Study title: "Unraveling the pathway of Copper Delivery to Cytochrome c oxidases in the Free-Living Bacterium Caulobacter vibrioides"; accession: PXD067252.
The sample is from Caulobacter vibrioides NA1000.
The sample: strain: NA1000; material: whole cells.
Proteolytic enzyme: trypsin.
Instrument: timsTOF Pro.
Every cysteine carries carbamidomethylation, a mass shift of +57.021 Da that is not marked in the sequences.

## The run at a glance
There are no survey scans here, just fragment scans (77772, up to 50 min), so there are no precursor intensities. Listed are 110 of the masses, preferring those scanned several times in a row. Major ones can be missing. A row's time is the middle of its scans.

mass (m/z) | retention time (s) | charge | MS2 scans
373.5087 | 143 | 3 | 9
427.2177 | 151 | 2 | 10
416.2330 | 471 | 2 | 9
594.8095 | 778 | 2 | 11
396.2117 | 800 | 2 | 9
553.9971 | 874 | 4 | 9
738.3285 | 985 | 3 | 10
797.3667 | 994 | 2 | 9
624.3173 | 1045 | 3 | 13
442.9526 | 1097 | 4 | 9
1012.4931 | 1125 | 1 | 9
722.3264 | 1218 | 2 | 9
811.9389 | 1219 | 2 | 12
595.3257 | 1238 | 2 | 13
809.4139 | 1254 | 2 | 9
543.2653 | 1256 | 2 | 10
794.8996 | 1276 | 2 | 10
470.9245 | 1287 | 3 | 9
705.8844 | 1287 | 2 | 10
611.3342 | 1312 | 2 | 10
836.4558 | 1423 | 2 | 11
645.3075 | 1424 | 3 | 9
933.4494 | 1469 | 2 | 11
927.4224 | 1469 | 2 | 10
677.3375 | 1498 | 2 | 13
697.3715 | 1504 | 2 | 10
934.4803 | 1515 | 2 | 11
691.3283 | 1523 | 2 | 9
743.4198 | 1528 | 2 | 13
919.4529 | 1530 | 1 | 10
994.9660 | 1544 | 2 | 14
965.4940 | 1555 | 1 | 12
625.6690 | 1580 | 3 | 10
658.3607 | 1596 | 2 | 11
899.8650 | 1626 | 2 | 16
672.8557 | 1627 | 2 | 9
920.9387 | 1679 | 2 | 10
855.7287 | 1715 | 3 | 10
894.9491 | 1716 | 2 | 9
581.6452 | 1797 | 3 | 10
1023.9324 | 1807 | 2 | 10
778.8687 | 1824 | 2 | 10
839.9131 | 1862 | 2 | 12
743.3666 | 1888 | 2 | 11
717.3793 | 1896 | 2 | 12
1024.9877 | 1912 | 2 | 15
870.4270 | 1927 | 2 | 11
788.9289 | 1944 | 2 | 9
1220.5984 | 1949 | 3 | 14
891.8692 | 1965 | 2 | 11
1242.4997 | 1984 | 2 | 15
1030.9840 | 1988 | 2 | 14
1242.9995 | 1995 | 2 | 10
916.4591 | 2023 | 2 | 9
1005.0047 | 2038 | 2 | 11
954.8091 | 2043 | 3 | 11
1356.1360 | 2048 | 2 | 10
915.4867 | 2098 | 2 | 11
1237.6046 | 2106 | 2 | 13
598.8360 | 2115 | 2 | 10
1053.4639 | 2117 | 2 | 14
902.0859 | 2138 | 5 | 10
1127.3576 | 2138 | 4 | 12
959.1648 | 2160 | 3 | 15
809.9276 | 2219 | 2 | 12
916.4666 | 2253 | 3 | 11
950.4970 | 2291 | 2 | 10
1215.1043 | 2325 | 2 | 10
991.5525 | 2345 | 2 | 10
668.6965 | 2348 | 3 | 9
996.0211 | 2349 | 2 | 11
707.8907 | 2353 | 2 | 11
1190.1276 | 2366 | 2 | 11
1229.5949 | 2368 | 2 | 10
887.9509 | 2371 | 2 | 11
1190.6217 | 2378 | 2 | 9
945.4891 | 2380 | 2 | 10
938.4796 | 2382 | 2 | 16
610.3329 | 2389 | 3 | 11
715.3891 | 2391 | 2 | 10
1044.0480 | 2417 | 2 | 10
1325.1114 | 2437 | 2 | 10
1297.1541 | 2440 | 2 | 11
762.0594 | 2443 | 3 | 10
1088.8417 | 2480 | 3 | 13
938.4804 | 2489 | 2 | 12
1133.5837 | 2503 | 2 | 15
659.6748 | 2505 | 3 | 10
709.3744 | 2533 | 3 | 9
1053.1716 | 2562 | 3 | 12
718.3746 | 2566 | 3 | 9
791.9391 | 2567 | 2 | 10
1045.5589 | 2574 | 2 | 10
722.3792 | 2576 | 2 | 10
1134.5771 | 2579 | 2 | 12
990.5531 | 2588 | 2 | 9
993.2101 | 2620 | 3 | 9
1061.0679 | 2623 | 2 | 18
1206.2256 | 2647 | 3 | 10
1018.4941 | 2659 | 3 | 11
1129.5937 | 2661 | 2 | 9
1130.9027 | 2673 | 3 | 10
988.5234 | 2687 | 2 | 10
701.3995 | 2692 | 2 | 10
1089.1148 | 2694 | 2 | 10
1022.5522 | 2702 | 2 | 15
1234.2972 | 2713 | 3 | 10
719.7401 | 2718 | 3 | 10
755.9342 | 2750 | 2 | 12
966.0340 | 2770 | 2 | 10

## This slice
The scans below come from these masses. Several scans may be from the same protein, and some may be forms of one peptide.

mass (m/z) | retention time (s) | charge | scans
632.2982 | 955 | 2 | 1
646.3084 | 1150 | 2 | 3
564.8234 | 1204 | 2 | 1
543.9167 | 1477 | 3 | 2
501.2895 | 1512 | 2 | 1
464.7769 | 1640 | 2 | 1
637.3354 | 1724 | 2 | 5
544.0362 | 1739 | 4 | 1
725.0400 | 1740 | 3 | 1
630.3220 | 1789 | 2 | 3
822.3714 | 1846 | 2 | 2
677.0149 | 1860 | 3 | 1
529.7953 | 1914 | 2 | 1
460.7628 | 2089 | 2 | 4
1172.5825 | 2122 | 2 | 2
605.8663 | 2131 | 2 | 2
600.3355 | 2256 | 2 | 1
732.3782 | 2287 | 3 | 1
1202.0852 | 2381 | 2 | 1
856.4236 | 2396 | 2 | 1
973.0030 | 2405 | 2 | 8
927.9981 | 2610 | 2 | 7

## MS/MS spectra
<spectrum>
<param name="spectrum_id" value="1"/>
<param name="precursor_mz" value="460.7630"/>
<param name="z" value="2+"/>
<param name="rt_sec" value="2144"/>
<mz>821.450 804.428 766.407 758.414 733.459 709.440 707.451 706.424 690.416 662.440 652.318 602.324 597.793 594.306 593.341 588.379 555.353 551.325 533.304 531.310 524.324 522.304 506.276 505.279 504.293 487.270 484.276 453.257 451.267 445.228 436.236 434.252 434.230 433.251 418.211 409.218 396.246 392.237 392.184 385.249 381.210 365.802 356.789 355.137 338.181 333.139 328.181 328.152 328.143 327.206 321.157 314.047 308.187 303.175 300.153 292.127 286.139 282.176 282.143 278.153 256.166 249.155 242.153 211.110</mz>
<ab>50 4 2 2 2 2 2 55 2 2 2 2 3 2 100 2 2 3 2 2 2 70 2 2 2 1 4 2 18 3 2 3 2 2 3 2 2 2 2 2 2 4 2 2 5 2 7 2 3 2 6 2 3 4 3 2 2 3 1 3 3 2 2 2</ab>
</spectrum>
Top hit: VDLAALYR
Match confidence: 99%
From: Putative aldolase class 2 protein CC_1201 (CC_1201, Q9A8Z4)
Marked peaks:
- internal-LAA, 256.166
- internal-DLA, 300.153
- y2-NH3, 321.157
- y2, 338.181
- b4-H2O, 381.210
- y3, 451.267
- y4-H2O, 504.293
- y4-NH3, 505.279
- y4, 522.304
- y5, 593.341
- y6, 706.424
- y7-NH3, 804.428
- y7, 821.450

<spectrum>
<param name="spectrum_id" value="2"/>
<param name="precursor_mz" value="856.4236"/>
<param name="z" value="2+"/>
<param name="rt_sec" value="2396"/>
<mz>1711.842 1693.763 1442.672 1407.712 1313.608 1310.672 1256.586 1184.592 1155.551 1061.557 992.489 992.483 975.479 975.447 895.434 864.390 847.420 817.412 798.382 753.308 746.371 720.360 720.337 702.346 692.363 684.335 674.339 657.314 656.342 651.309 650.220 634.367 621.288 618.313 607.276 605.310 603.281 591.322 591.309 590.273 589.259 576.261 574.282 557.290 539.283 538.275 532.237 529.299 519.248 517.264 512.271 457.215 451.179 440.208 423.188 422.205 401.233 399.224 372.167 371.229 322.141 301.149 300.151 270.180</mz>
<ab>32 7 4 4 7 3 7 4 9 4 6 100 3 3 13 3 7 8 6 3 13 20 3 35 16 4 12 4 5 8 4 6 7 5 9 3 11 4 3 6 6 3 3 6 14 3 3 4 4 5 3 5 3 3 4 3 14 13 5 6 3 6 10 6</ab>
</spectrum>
Top hit: VGLEGTYPPFNFQDK
Match confidence: 99%
From: Cystine-binding protein (CCNA_01508, A0A0H3C890)
Marked peaks:
- b3, 270.180
- internal-GTY, 322.141
- a4, 371.229
- b4, 399.224
- y4-H2O, 519.248
- a6, 529.299
- b6-H2O, 539.283
- b6, 557.290
- y5, 651.309
- y11^2+, 657.314
- a7, 692.363
- b7-H2O, 702.346
- b7, 720.360
- y6, 798.382
- b8, 817.412
- prec-H2O^2+, 847.420
- y7, 895.434
- y8-NH3, 975.447
- y8, 992.483
- y9, 1155.551
- y10, 1256.586
- y11, 1313.608
- y12, 1442.672
- prec, 1711.842

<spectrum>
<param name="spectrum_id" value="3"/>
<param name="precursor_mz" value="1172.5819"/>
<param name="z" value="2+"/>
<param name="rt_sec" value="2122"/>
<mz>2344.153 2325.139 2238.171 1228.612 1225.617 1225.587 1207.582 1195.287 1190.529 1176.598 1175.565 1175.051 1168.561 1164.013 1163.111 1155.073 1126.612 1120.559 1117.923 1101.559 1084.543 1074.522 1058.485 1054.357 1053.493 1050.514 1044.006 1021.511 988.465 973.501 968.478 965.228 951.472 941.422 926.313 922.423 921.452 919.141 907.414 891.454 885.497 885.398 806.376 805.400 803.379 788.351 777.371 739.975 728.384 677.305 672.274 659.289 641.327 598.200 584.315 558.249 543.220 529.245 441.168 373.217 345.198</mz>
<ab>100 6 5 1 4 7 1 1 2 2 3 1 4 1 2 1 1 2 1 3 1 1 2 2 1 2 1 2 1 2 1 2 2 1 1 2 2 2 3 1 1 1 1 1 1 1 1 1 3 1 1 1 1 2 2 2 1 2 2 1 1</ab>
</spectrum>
Top hit: TVGGEGGTFTLVGPGQASSGPNPTR
Match confidence: 90%
From: Phosphatidylserine decarboxylase (CCNA_02603, A0A0H3CA72)
Marked peaks:
- y3, 373.217
- b7, 558.249
- y5, 584.315
- y6, 641.327
- b8, 659.289
- b9-H2O, 788.351
- b9, 806.376
- b10, 907.414
- y22^2+, 1044.006
- y11-H2O, 1053.493
- b12-H2O, 1101.559
- y12, 1168.561
- b13, 1176.598
- y13-H2O, 1207.582
- y13, 1225.587
- prec, 2344.153

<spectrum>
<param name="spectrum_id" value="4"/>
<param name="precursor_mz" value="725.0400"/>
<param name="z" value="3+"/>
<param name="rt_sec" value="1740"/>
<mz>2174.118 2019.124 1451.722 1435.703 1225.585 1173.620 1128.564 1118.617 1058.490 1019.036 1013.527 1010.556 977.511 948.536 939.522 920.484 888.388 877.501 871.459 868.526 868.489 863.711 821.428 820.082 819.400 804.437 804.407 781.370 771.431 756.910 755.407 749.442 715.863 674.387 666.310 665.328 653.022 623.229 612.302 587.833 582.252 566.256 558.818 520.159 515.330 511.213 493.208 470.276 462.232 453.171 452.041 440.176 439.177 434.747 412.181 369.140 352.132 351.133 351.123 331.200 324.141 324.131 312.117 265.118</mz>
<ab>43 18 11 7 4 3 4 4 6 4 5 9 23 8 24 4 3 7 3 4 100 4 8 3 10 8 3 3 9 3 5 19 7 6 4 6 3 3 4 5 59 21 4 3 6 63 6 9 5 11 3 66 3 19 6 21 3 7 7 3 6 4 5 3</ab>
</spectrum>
Top hit: HDAEIVATYGPAAQPHAVAVR
Match confidence: 90%
From: GT1 family glyscosyl transferase (CCNA_01055, A0A0H3C5D1)
Marked peaks:
- b3, 324.131
- b4, 453.171
- y5, 515.330
- y11^2+, 558.818
- b5, 566.256
- b6, 665.328
- y7, 749.442
- y16^2+, 804.437
- b8-H2O, 819.400
- y8, 877.501
- y9, 948.536
- b12, 1225.585

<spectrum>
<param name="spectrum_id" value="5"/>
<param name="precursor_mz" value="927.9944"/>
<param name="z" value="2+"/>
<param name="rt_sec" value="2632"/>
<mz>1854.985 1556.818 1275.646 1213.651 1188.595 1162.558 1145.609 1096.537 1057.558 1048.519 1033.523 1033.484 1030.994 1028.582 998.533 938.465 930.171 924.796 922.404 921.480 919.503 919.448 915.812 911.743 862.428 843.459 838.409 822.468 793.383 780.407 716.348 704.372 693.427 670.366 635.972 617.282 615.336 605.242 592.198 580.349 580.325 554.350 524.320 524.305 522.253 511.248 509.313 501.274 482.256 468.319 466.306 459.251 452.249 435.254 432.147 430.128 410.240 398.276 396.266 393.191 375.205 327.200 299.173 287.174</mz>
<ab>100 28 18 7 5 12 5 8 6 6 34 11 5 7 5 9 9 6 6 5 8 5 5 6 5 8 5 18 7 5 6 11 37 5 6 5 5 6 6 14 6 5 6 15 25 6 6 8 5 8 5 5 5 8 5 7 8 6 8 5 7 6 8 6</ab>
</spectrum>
Top hit: AVGAPLAIEPMTAPVFDR
Match confidence: 90%
From: Type II secretion system protein E (pulE, A0A0H3C4M2)
Marked peaks:
- b4, 299.173
- b6, 509.313
- b7, 580.349
- y5-H2O, 615.336
- b8, 693.427
- y6, 704.372
- b9, 822.468
- y8-NH3, 919.448
- y9, 1033.523
- y10, 1162.558
- y11, 1275.646
- y14, 1556.818
- prec, 1854.985

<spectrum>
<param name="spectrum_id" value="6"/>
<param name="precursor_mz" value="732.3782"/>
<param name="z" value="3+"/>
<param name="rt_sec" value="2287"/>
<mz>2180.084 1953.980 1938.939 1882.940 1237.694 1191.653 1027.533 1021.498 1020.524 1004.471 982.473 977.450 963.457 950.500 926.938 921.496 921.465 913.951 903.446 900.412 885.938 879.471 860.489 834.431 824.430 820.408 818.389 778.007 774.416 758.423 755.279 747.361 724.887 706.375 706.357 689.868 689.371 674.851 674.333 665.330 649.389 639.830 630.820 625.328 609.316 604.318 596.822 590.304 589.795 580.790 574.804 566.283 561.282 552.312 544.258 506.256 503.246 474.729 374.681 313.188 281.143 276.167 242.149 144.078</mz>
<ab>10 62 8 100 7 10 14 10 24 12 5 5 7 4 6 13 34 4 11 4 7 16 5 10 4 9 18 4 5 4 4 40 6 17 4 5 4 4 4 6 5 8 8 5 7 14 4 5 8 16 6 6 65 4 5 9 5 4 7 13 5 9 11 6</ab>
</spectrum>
Top hit: AAVAPVRPAQTEWAWPGMTR
Match confidence: 90%
From: Uncharacterized protein (CCNA_00897, A0A0H3C830)
Marked peaks:
- b3, 242.149
- y2, 276.167
- y5^2+, 281.143
- b4, 313.188
- y5-NH3, 544.258
- y5, 561.282
- b13^2+, 689.371
- b13^2+ isotope, 689.868
- b14^2+, 724.887
- y6, 747.361
- y8, 1004.471
- b12, 1191.653
- y16, 1882.940
- y17, 1953.980
Another precursor seems to contribute: QIKQEFFEQVSQSITETR/3 at m/z 733.38, with y4 506.256, y6 706.375, b6 774.416, y7 834.431, y8 921.465

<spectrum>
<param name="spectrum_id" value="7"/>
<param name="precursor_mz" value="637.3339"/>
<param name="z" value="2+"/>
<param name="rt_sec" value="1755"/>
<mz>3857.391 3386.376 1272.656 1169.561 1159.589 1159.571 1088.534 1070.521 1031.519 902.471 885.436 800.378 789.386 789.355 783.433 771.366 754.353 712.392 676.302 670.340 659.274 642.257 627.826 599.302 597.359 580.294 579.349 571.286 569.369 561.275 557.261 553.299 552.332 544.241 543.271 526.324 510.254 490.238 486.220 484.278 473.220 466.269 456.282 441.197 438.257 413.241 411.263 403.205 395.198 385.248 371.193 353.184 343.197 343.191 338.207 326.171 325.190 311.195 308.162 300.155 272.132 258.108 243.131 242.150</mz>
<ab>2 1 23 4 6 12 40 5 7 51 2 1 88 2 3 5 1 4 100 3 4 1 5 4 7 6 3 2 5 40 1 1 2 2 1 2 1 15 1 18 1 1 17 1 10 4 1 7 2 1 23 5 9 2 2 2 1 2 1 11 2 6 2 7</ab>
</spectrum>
Top hit: LAGELLDASNNR at M+1
Match confidence: 90%
From: Small ribosomal subunit protein uS7 (rpsG, B8H415)
Marked peaks:
- b3, 242.150
- internal-AGE, 258.108
- internal-GEL, 300.155
- a4, 343.197
- b4-H2O, 353.184
- b4, 371.193
- y7^2+, 395.198
- y3, 403.205
- internal-GELL, 413.241
- a5, 456.282
- b5-H2O, 466.269
- b5, 484.278
- y4, 490.238
- y5, 561.275
- a6, 569.369
- y11-H2O^2+, 571.286
- b6-H2O, 579.349
- y11^2+, 580.294
- b6, 597.359
- prec-H2O^2+, 627.826
- y6-NH3, 659.274
- y6, 676.302
- b7, 712.392
- b8, 783.433
- y7, 789.386
- y8-NH3, 885.436
- y8, 902.471
- y9, 1031.519
- y10-H2O, 1070.521
- y10, 1088.534
- y11, 1159.571
- prec, 1272.656

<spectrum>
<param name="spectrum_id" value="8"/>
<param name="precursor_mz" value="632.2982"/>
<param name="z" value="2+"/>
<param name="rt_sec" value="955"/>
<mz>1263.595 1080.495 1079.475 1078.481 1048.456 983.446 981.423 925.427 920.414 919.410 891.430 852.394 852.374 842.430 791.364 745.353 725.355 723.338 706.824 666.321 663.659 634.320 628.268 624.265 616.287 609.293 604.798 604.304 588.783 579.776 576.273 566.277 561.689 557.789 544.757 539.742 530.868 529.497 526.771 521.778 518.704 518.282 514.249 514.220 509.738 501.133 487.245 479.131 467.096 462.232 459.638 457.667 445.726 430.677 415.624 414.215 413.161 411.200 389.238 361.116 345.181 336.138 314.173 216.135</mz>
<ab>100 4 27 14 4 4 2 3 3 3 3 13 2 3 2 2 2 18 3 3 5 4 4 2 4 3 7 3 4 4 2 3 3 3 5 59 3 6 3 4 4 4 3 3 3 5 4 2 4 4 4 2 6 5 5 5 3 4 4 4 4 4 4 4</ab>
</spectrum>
Top hit: GKPEEGGFSAER
Match confidence: 90%
From: Beta-lactamase family protein (CCNA_01638, A0A0H3C8K6)
Marked peaks:
- y4, 462.232
- y10^2+, 539.742
- y5, 609.293
- y6, 666.321
- y7, 723.338
- y8, 852.394
- y9, 981.423
- y10, 1078.481
- prec, 1263.595

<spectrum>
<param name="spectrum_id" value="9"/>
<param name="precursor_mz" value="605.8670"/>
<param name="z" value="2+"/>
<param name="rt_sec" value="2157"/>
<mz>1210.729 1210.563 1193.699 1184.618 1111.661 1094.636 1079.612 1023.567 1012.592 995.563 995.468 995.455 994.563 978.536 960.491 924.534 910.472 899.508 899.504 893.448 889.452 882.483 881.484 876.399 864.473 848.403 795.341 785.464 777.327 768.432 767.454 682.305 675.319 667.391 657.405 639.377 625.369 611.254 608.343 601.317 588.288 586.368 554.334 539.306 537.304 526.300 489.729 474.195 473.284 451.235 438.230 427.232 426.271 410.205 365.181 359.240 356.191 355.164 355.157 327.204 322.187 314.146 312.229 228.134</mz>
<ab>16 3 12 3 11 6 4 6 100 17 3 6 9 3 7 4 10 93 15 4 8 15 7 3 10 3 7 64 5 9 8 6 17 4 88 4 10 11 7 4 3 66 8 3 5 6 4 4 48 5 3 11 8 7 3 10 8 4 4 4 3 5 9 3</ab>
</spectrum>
Top hit: VVINQAINALR
Match confidence: 99%
From: Cystine-binding protein (CCNA_01508, A0A0H3C890)
Marked peaks:
- internal-IN, 228.134
- b3, 312.229
- internal-NQA, 314.146
- internal-VIN, 327.204
- internal-INQ, 356.191
- y3, 359.240
- b4, 426.271
- internal-INQA, 427.232
- y4, 473.284
- b5-NH3, 537.304
- b5, 554.334
- y5, 586.368
- b6-NH3, 608.343
- b6, 625.369
- y6, 657.405
- y7-NH3, 768.432
- y7, 785.464
- y8-NH3, 882.483
- y8, 899.504
- y9-NH3, 995.563
- y9, 1012.592
- y10-NH3, 1094.636
- y10, 1111.661
- prec, 1210.729

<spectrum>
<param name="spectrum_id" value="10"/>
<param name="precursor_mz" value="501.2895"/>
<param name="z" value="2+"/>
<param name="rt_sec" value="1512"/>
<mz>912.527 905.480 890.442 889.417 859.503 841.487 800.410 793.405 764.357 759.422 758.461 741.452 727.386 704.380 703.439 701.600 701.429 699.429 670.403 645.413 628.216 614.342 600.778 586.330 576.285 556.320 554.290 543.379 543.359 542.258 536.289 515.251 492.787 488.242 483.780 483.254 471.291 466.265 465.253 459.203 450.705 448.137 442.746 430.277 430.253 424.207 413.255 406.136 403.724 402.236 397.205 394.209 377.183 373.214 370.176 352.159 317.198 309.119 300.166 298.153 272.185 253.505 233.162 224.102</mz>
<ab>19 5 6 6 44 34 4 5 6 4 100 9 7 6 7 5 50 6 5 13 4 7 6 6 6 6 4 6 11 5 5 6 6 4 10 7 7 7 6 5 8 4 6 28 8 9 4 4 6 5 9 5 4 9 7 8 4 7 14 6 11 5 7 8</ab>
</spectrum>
Top hit: AATGGTLLAAR
Match confidence: 99%
From: Deacetylase (CCNA_03763, A0A0H3CD28)
Marked peaks:
- y5^2+, 272.185
- y3-NH3, 300.166
- y3, 317.198
- y4-NH3, 413.255
- y9^2+, 430.253
- y4, 430.277
- y5, 543.359
- b7-H2O, 554.290
- y7, 701.429
- y8, 758.461
- y9-H2O, 841.487
- y9, 859.503
- y10-H2O, 912.527

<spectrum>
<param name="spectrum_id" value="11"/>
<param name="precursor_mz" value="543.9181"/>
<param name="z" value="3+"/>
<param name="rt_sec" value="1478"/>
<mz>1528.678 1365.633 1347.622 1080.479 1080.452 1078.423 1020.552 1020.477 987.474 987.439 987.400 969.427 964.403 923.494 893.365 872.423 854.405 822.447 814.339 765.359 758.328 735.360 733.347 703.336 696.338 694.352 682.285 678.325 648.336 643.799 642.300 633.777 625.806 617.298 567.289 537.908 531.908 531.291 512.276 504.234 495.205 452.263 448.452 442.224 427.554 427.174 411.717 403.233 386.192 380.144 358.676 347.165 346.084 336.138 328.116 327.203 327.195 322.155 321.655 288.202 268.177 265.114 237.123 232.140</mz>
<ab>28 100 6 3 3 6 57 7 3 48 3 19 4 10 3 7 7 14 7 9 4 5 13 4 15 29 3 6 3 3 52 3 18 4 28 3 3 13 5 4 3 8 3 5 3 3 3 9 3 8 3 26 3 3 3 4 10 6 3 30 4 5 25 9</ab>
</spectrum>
Top hit: TYDDDPTKYQDLR
Match confidence: 98%
From: Cystine-binding protein (CCNA_01508, A0A0H3C890)
Marked peaks:
- a2, 237.123
- b2, 265.114
- y2, 288.202
- internal-PTK, 327.203
- internal-DDP, 328.116
- b3, 380.144
- y3, 403.233
- y4, 531.291
- prec-H2O^3+, 537.908
- y10-NH3^2+, 617.298
- y10^2+, 625.806
- y5, 694.352
- internal-PTKYQD, 733.347
- y6, 822.447
- y7, 923.494
- y8, 1020.552
- y11-H2O, 1347.622
- y11, 1365.633
- y12, 1528.678

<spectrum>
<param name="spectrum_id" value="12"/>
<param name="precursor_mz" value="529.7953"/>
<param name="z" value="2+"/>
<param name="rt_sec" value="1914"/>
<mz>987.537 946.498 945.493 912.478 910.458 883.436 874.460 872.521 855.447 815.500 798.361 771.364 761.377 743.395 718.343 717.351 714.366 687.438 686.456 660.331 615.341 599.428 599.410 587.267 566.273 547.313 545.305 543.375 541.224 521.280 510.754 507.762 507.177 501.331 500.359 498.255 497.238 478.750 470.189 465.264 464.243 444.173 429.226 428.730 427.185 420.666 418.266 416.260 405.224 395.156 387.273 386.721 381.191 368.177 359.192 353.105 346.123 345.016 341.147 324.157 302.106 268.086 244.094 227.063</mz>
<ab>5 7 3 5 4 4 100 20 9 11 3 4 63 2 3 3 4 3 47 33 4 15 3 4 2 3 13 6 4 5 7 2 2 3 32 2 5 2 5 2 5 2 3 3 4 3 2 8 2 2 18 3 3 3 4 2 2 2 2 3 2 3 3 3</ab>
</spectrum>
Top hit: LALTDEGLAR
Match confidence: 99%
From: Deacetylase (CCNA_03763, A0A0H3CD28)
Marked peaks:
- internal-TDE, 346.123
- y7^2+, 381.191
- y4, 416.260
- y8-H2O^2+, 428.730
- y8-NH3^2+, 429.226
- y9-H2O^2+, 464.243
- prec-NH3^2+, 521.280
- y5, 545.305
- y6, 660.331
- y7, 761.377
- y8, 874.460
- y9, 945.493

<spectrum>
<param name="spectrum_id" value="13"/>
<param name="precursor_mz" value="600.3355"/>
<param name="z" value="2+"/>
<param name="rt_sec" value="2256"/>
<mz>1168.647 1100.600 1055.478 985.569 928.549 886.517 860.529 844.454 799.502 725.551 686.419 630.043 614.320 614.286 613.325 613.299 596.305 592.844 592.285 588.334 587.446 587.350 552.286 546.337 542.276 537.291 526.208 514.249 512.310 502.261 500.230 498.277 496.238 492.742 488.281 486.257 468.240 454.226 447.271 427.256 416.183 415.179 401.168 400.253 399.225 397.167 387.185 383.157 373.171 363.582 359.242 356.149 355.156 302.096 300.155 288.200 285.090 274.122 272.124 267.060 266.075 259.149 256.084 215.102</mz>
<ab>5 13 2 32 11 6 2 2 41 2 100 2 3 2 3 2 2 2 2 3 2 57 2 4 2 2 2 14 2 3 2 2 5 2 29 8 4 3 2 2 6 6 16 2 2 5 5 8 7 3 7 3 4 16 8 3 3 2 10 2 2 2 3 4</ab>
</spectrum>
Top hit: VDGEIVVEALR
Match confidence: 99%
From: GT1 family glyscosyl transferase (CCNA_01055, A0A0H3C5D1)
Marked peaks:
- b2, 215.102
- b3, 272.124
- y2, 288.200
- internal-GEI, 300.155
- internal-DGE, 302.096
- y3, 359.242
- a4, 373.171
- b4-H2O, 383.157
- internal-GEIV, 399.225
- y7^2+, 400.253
- b4, 401.168
- internal-DGEI, 415.179
- a5, 486.257
- y4, 488.281
- b5-H2O, 496.238
- b5, 514.249
- y5, 587.350
- b6, 613.325
- y6, 686.419
- y7, 799.502
- y8, 928.549
- y9, 985.569
- y10, 1100.600

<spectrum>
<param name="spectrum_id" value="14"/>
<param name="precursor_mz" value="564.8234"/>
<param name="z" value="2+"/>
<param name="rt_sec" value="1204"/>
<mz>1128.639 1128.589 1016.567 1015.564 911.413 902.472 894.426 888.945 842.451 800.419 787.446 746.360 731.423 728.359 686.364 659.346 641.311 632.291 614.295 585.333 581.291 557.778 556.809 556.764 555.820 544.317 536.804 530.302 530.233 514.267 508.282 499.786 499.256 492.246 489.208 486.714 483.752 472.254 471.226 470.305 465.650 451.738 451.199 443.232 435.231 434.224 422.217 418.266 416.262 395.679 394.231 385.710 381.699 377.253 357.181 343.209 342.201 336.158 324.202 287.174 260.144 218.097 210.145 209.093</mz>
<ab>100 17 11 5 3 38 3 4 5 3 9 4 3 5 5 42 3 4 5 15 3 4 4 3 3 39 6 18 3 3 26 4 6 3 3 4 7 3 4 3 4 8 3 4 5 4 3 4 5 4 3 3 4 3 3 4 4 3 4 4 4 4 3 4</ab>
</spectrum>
Top hit: ILDKDQAGLR
Match confidence: 99%
From: Type II secretion system protein E (pulE, A0A0H3C4M2)
Marked peaks:
- b3, 342.201
- y7-NH3^2+, 385.710
- y7^2+, 394.231
- y4, 416.262
- y8-NH3^2+, 443.232
- y8^2+, 451.738
- b4, 470.305
- y9^2+, 508.282
- y5, 544.317
- prec-H2O^2+, 555.820
- b5, 585.333
- y6, 659.346
- y7, 787.446
- y8, 902.472
- y9, 1015.564
- prec, 1128.639

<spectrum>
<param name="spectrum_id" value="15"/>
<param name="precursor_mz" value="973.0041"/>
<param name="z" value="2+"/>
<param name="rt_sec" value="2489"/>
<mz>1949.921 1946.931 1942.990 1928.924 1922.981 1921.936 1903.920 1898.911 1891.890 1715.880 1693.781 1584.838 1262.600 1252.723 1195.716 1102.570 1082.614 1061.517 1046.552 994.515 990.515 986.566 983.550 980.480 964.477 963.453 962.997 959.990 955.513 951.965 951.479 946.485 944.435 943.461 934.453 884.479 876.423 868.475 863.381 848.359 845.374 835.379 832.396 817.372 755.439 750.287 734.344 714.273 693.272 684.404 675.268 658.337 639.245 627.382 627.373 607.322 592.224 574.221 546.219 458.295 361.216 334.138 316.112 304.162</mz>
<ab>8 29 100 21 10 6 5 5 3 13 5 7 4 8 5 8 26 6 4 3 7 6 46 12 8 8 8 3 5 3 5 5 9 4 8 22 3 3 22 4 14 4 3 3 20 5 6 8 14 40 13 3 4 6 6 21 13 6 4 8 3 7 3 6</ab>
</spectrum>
Top hit: EFGEETGLVVEAGPLIER
Match confidence: 99%
From: MutT/nudix family hydrolase (CCNA_01184, A0A0H3C7B5)
Marked peaks:
- y2, 304.162
- internal-GEE, 316.112
- b3, 334.138
- b5-H2O, 574.221
- b5, 592.224
- y5, 627.382
- b6-H2O, 675.268
- y6, 684.404
- b6, 693.272
- b7, 750.287
- y7, 755.439
- a8, 835.379
- b8-H2O, 845.374
- b8, 863.381
- y8, 884.479
- b9-H2O, 944.435
- prec-NH3^2+, 964.477
- y9, 983.550
- b10, 1061.517
- y10, 1082.614
- y11, 1195.716
- y12, 1252.723

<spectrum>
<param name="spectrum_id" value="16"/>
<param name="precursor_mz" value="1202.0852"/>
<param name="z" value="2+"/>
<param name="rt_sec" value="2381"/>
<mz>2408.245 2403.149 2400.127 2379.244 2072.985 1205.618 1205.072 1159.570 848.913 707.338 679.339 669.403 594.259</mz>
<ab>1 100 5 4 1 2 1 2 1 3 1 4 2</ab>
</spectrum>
Top hit: APYFDLPGGAVDGDETEPQAVVR
Match confidence: 60%
Alternative assignments: other (prob. 40%)
From: MutT/nudix family hydrolase (CCNA_01184, A0A0H3C7B5), if the peptide is right
Marked peaks:
- b5, 594.259
- y6, 669.403
- b6, 707.338
- y17^2+, 848.913
- prec, 2403.149

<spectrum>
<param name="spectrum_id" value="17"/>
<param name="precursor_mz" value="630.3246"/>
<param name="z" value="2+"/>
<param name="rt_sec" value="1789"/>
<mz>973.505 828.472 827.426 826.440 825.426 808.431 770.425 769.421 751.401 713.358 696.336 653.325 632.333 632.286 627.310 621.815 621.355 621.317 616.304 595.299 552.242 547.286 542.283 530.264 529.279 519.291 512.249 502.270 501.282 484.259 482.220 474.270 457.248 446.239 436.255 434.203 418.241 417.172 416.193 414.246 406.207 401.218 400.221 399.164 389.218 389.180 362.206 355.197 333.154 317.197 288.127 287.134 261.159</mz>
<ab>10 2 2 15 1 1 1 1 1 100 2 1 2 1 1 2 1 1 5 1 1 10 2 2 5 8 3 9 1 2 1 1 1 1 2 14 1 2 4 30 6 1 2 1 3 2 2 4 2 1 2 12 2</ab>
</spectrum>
Top hit: TGQFLPSDPAAR
Match confidence: 99%
From: Glutathione S-transferase (CCNA_01376, A0A0H3C976)
Marked peaks:
- internal-FL, 261.159
- b3, 287.134
- y3, 317.197
- internal-GQF, 333.154
- internal-QFL, 389.218
- a4, 406.207
- y4, 414.246
- b4-H2O, 416.193
- b4-NH3, 417.172
- b4, 434.203
- internal-GQFL, 446.239
- y5-NH3, 512.249
- a5, 519.291
- y5, 529.279
- b5-NH3, 530.264
- y10-H2O^2+, 542.283
- b5, 547.286
- y6, 616.304
- prec-H2O^2+, 621.317
- prec-NH3^2+, 621.815
- b6-NH3, 627.310
- y7-NH3, 696.336
- y7, 713.358
- y8-H2O, 808.431
- y8, 826.440
- y9, 973.505

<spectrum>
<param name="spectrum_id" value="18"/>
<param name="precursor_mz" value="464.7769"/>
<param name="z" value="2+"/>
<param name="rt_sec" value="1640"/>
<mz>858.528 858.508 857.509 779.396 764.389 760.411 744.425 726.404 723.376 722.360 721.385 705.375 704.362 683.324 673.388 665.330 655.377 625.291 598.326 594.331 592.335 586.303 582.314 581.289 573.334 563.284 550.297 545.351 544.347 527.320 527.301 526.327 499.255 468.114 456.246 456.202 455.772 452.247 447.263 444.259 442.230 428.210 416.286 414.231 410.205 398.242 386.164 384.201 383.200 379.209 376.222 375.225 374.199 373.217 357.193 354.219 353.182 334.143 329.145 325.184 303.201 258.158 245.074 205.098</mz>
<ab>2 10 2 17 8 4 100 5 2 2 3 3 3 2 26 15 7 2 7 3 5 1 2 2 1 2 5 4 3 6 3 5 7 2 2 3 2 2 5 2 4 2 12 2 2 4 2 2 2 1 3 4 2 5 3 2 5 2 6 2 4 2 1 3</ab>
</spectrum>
Top hit: ALAEQLGVK
Match confidence: 99%
From: Cystine-binding protein (CCNA_01508, A0A0H3C890)
Marked peaks:
- y3, 303.201
- internal-AEQ, 329.145
- internal-QLGV, 398.242
- y4, 416.286
- internal-LAEQ, 442.230
- prec-H2O^2+, 455.772
- y5-NH3, 527.320
- y5, 544.347
- y6-H2O, 655.377
- y6, 673.388
- y7, 744.425
- y8, 857.509

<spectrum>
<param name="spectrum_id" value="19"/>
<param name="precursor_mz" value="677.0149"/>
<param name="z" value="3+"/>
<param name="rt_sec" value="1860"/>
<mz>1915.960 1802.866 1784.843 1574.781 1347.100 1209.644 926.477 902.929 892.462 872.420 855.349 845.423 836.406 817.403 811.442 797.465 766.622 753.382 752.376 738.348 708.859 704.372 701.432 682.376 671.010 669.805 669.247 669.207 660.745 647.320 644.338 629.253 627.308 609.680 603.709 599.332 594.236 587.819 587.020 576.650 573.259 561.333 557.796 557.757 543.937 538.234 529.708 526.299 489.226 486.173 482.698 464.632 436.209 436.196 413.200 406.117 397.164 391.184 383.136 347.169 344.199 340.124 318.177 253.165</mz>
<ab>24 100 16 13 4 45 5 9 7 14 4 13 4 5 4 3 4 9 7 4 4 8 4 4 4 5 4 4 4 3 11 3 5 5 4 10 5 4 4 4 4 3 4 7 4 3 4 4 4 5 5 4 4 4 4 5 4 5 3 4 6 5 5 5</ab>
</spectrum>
Top hit: LIGGNASEQEITEAGLDRR
Match confidence: 90%
From: Type II secretion system protein E (pulE, A0A0H3C4M2)
Marked peaks:
- y6^2+, 344.199
- b6, 526.299
- y5-NH3, 599.332
- y11^2+, 644.338
- prec-H2O^3+, 671.010
- y12^2+, 708.859
- y13^2+, 752.376
- y15-NH3^2+, 836.406
- y14, 1574.781
- y17-H2O, 1784.843
- y17, 1802.866
- y18, 1915.960

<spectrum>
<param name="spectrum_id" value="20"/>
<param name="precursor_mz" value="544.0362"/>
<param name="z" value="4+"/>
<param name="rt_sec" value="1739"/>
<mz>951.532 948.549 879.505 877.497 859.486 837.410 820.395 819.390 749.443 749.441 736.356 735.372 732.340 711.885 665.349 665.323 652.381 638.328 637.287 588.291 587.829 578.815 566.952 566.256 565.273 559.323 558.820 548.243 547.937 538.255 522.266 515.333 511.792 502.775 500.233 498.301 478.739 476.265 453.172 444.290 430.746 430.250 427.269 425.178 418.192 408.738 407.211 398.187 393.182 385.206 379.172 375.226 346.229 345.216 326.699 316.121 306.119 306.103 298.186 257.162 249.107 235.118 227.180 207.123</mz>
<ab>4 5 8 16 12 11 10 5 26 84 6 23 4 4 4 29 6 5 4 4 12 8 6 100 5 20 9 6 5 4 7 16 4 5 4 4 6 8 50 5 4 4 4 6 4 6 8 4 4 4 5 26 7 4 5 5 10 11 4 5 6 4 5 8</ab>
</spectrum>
Same neutral mass as scan 4, in a different charge state and at about the same time. Recurring here: that scan's b4, b5, b6, y5, y7, y8, y9 and y11^2+.
Top hit: HDAEIVATYGPAAQPHAVAVR
Match confidence: 99%
From: GT1 family glyscosyl transferase (CCNA_01055, A0A0H3C5D1)
Marked peaks:
- internal-PH-CO, 207.123
- internal-PH, 235.118
- y2-NH3, 257.162
- b3-H2O, 306.119
- y6^2+, 326.699
- y7^2+, 375.226
- a4, 425.178
- y4-NH3, 427.269
- y8-NH3^2+, 430.746
- y4, 444.290
- b4, 453.172
- internal-PHAVA, 476.265
- y5-NH3, 498.301
- y5, 515.333
- b5-H2O, 548.243
- y11^2+, 558.820
- b5, 566.256
- y12-NH3^2+, 578.815
- y6, 652.381
- b6, 665.323
- b7, 736.356
- y7, 749.441
- b8-H2O, 819.390
- b8, 837.410
- y8, 877.497
- y9, 948.549

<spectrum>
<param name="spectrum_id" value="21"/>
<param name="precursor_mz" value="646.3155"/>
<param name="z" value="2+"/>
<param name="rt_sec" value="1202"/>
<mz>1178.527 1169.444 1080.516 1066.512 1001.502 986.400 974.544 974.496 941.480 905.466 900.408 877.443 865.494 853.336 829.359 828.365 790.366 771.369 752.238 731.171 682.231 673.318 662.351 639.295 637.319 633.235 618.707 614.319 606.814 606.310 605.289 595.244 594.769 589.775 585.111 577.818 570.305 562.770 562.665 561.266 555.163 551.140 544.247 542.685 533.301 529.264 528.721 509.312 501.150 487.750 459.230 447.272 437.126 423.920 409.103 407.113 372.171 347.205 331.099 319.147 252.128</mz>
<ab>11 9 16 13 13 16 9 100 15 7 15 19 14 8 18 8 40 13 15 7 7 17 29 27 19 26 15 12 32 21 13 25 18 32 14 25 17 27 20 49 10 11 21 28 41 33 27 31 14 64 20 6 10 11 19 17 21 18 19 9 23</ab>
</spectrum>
Top hit: IGM(ox)PNTESVATR
Match confidence: 90%
From: Deacetylase (CCNA_03763, A0A0H3CD28)
Marked peaks:
- y3, 347.205
- y9^2+, 487.750
- y5, 533.301
- y10^2+, 561.266
- y11^2+, 589.775
- prec-CH4SO^2+, 614.319
- prec-H2O^2+, 637.319
- y6, 662.351
- b8-H2O, 828.365
- y8, 877.443
- y9, 974.496
- y11, 1178.527

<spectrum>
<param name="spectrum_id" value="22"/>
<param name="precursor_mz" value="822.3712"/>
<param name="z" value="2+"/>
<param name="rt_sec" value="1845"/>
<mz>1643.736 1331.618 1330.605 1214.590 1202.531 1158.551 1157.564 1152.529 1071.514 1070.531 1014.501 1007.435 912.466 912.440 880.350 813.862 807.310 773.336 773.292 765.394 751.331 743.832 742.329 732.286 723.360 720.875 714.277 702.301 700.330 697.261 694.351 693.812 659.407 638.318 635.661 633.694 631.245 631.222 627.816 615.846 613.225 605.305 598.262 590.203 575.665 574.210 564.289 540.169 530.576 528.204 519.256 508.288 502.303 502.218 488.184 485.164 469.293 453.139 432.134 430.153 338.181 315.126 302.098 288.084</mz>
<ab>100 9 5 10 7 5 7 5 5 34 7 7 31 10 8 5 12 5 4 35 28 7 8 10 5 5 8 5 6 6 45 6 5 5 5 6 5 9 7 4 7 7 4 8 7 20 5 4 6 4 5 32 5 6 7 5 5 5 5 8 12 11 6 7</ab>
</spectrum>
Top hit: AAGDDGSGTFAGEGLYR
Match confidence: 99%
From: Phosphatidylserine decarboxylase (CCNA_02603, A0A0H3CA72)
Marked peaks:
- internal-GDD, 288.084
- b4, 315.126
- y2, 338.181
- b5, 430.153
- y4, 508.288
- b7, 574.210
- b8-H2O, 613.225
- b8, 631.222
- y6, 694.351
- b9-H2O, 714.277
- b9, 732.286
- y15-H2O^2+, 742.329
- y15^2+, 751.331
- y7, 765.394
- prec-NH3^2+, 813.862
- y8, 912.466
- y10, 1070.531
- y11, 1157.564
- y12, 1214.590
- prec, 1643.736

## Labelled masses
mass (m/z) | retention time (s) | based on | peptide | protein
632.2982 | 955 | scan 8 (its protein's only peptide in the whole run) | GKPEEGGFSAER | Beta-lactamase family protein (A0A0H3C8K6) (rests on one peptide)
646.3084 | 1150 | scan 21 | IGM(ox)PNTESVATR | Deacetylase (A0A0H3CD28)
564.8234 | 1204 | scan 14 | ILDKDQAGLR | pulE
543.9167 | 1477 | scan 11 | TYDDDPTKYQDLR | Cystine-binding protein (A0A0H3C890)
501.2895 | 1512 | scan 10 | AATGGTLLAAR | Deacetylase (A0A0H3CD28)
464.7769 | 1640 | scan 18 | ALAEQLGVK | Cystine-binding protein (A0A0H3C890)
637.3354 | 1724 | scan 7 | LAGELLDASNNR at M+1 | rpsG
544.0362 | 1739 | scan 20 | HDAEIVATYGPAAQPHAVAVR | GT1 family glyscosyl transferase (A0A0H3C5D1)
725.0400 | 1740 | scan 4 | HDAEIVATYGPAAQPHAVAVR | GT1 family glyscosyl transferase (A0A0H3C5D1)
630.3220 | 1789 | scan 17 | TGQFLPSDPAAR | Glutathione S-transferase (A0A0H3C976)
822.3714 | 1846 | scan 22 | AAGDDGSGTFAGEGLYR | Phosphatidylserine decarboxylase (A0A0H3CA72)
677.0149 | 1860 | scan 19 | LIGGNASEQEITEAGLDRR | pulE
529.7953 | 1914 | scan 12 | LALTDEGLAR | Deacetylase (A0A0H3CD28)
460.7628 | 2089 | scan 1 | VDLAALYR | CC_1201
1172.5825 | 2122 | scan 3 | TVGGEGGTFTLVGPGQASSGPNPTR | Phosphatidylserine decarboxylase (A0A0H3CA72)
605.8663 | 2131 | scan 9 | VVINQAINALR | Cystine-binding protein (A0A0H3C890)
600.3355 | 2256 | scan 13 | VDGEIVVEALR | GT1 family glyscosyl transferase (A0A0H3C5D1)
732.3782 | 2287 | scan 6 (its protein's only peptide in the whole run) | AAVAPVRPAQTEWAWPGMTR | Uncharacterized protein (A0A0H3C830) (rests on one peptide)
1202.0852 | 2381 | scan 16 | APYFDLPGGAVDGDETEPQAVVR (uncertain) | MutT/nudix family hydrolase (A0A0H3C7B5), if the peptide is right
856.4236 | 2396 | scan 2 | VGLEGTYPPFNFQDK | Cystine-binding protein (A0A0H3C890)
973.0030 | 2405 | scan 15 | EFGEETGLVVEAGPLIER | MutT/nudix family hydrolase (A0A0H3C7B5)
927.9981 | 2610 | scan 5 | AVGAPLAIEPMTAPVFDR | pulE

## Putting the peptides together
- Scans 2, 9, 11 and 18: 4 peptides of Cystine-binding protein (CCNA_01508, A0A0H3C890). These scans cover residues 43-57, 71-79, 172-184 and 232-242 of its 261 residues.
- Scans 3 and 22: 2 peptides of Phosphatidylserine decarboxylase (CCNA_02603, A0A0H3CA72). These scans cover residues 130-154 and 307-323 of its 428 residues.
- Scans 4, 13 and 20: 2 peptides of GT1 family glyscosyl transferase (CCNA_01055, A0A0H3C5D1). These scans cover residues 123-143 and 335-345 of its 434 residues.
- Scans 5, 14 and 19: 3 peptides of Type II secretion system protein E (pulE, A0A0H3C4M2). These scans cover residues 44-61, 212-221 and 441-459 of its 491 residues.
- Scans 10, 12 and 21: 3 peptides of Deacetylase (CCNA_03763, A0A0H3CD28). These scans cover residues 82-93, 96-106 and 247-256 of its 304 residues.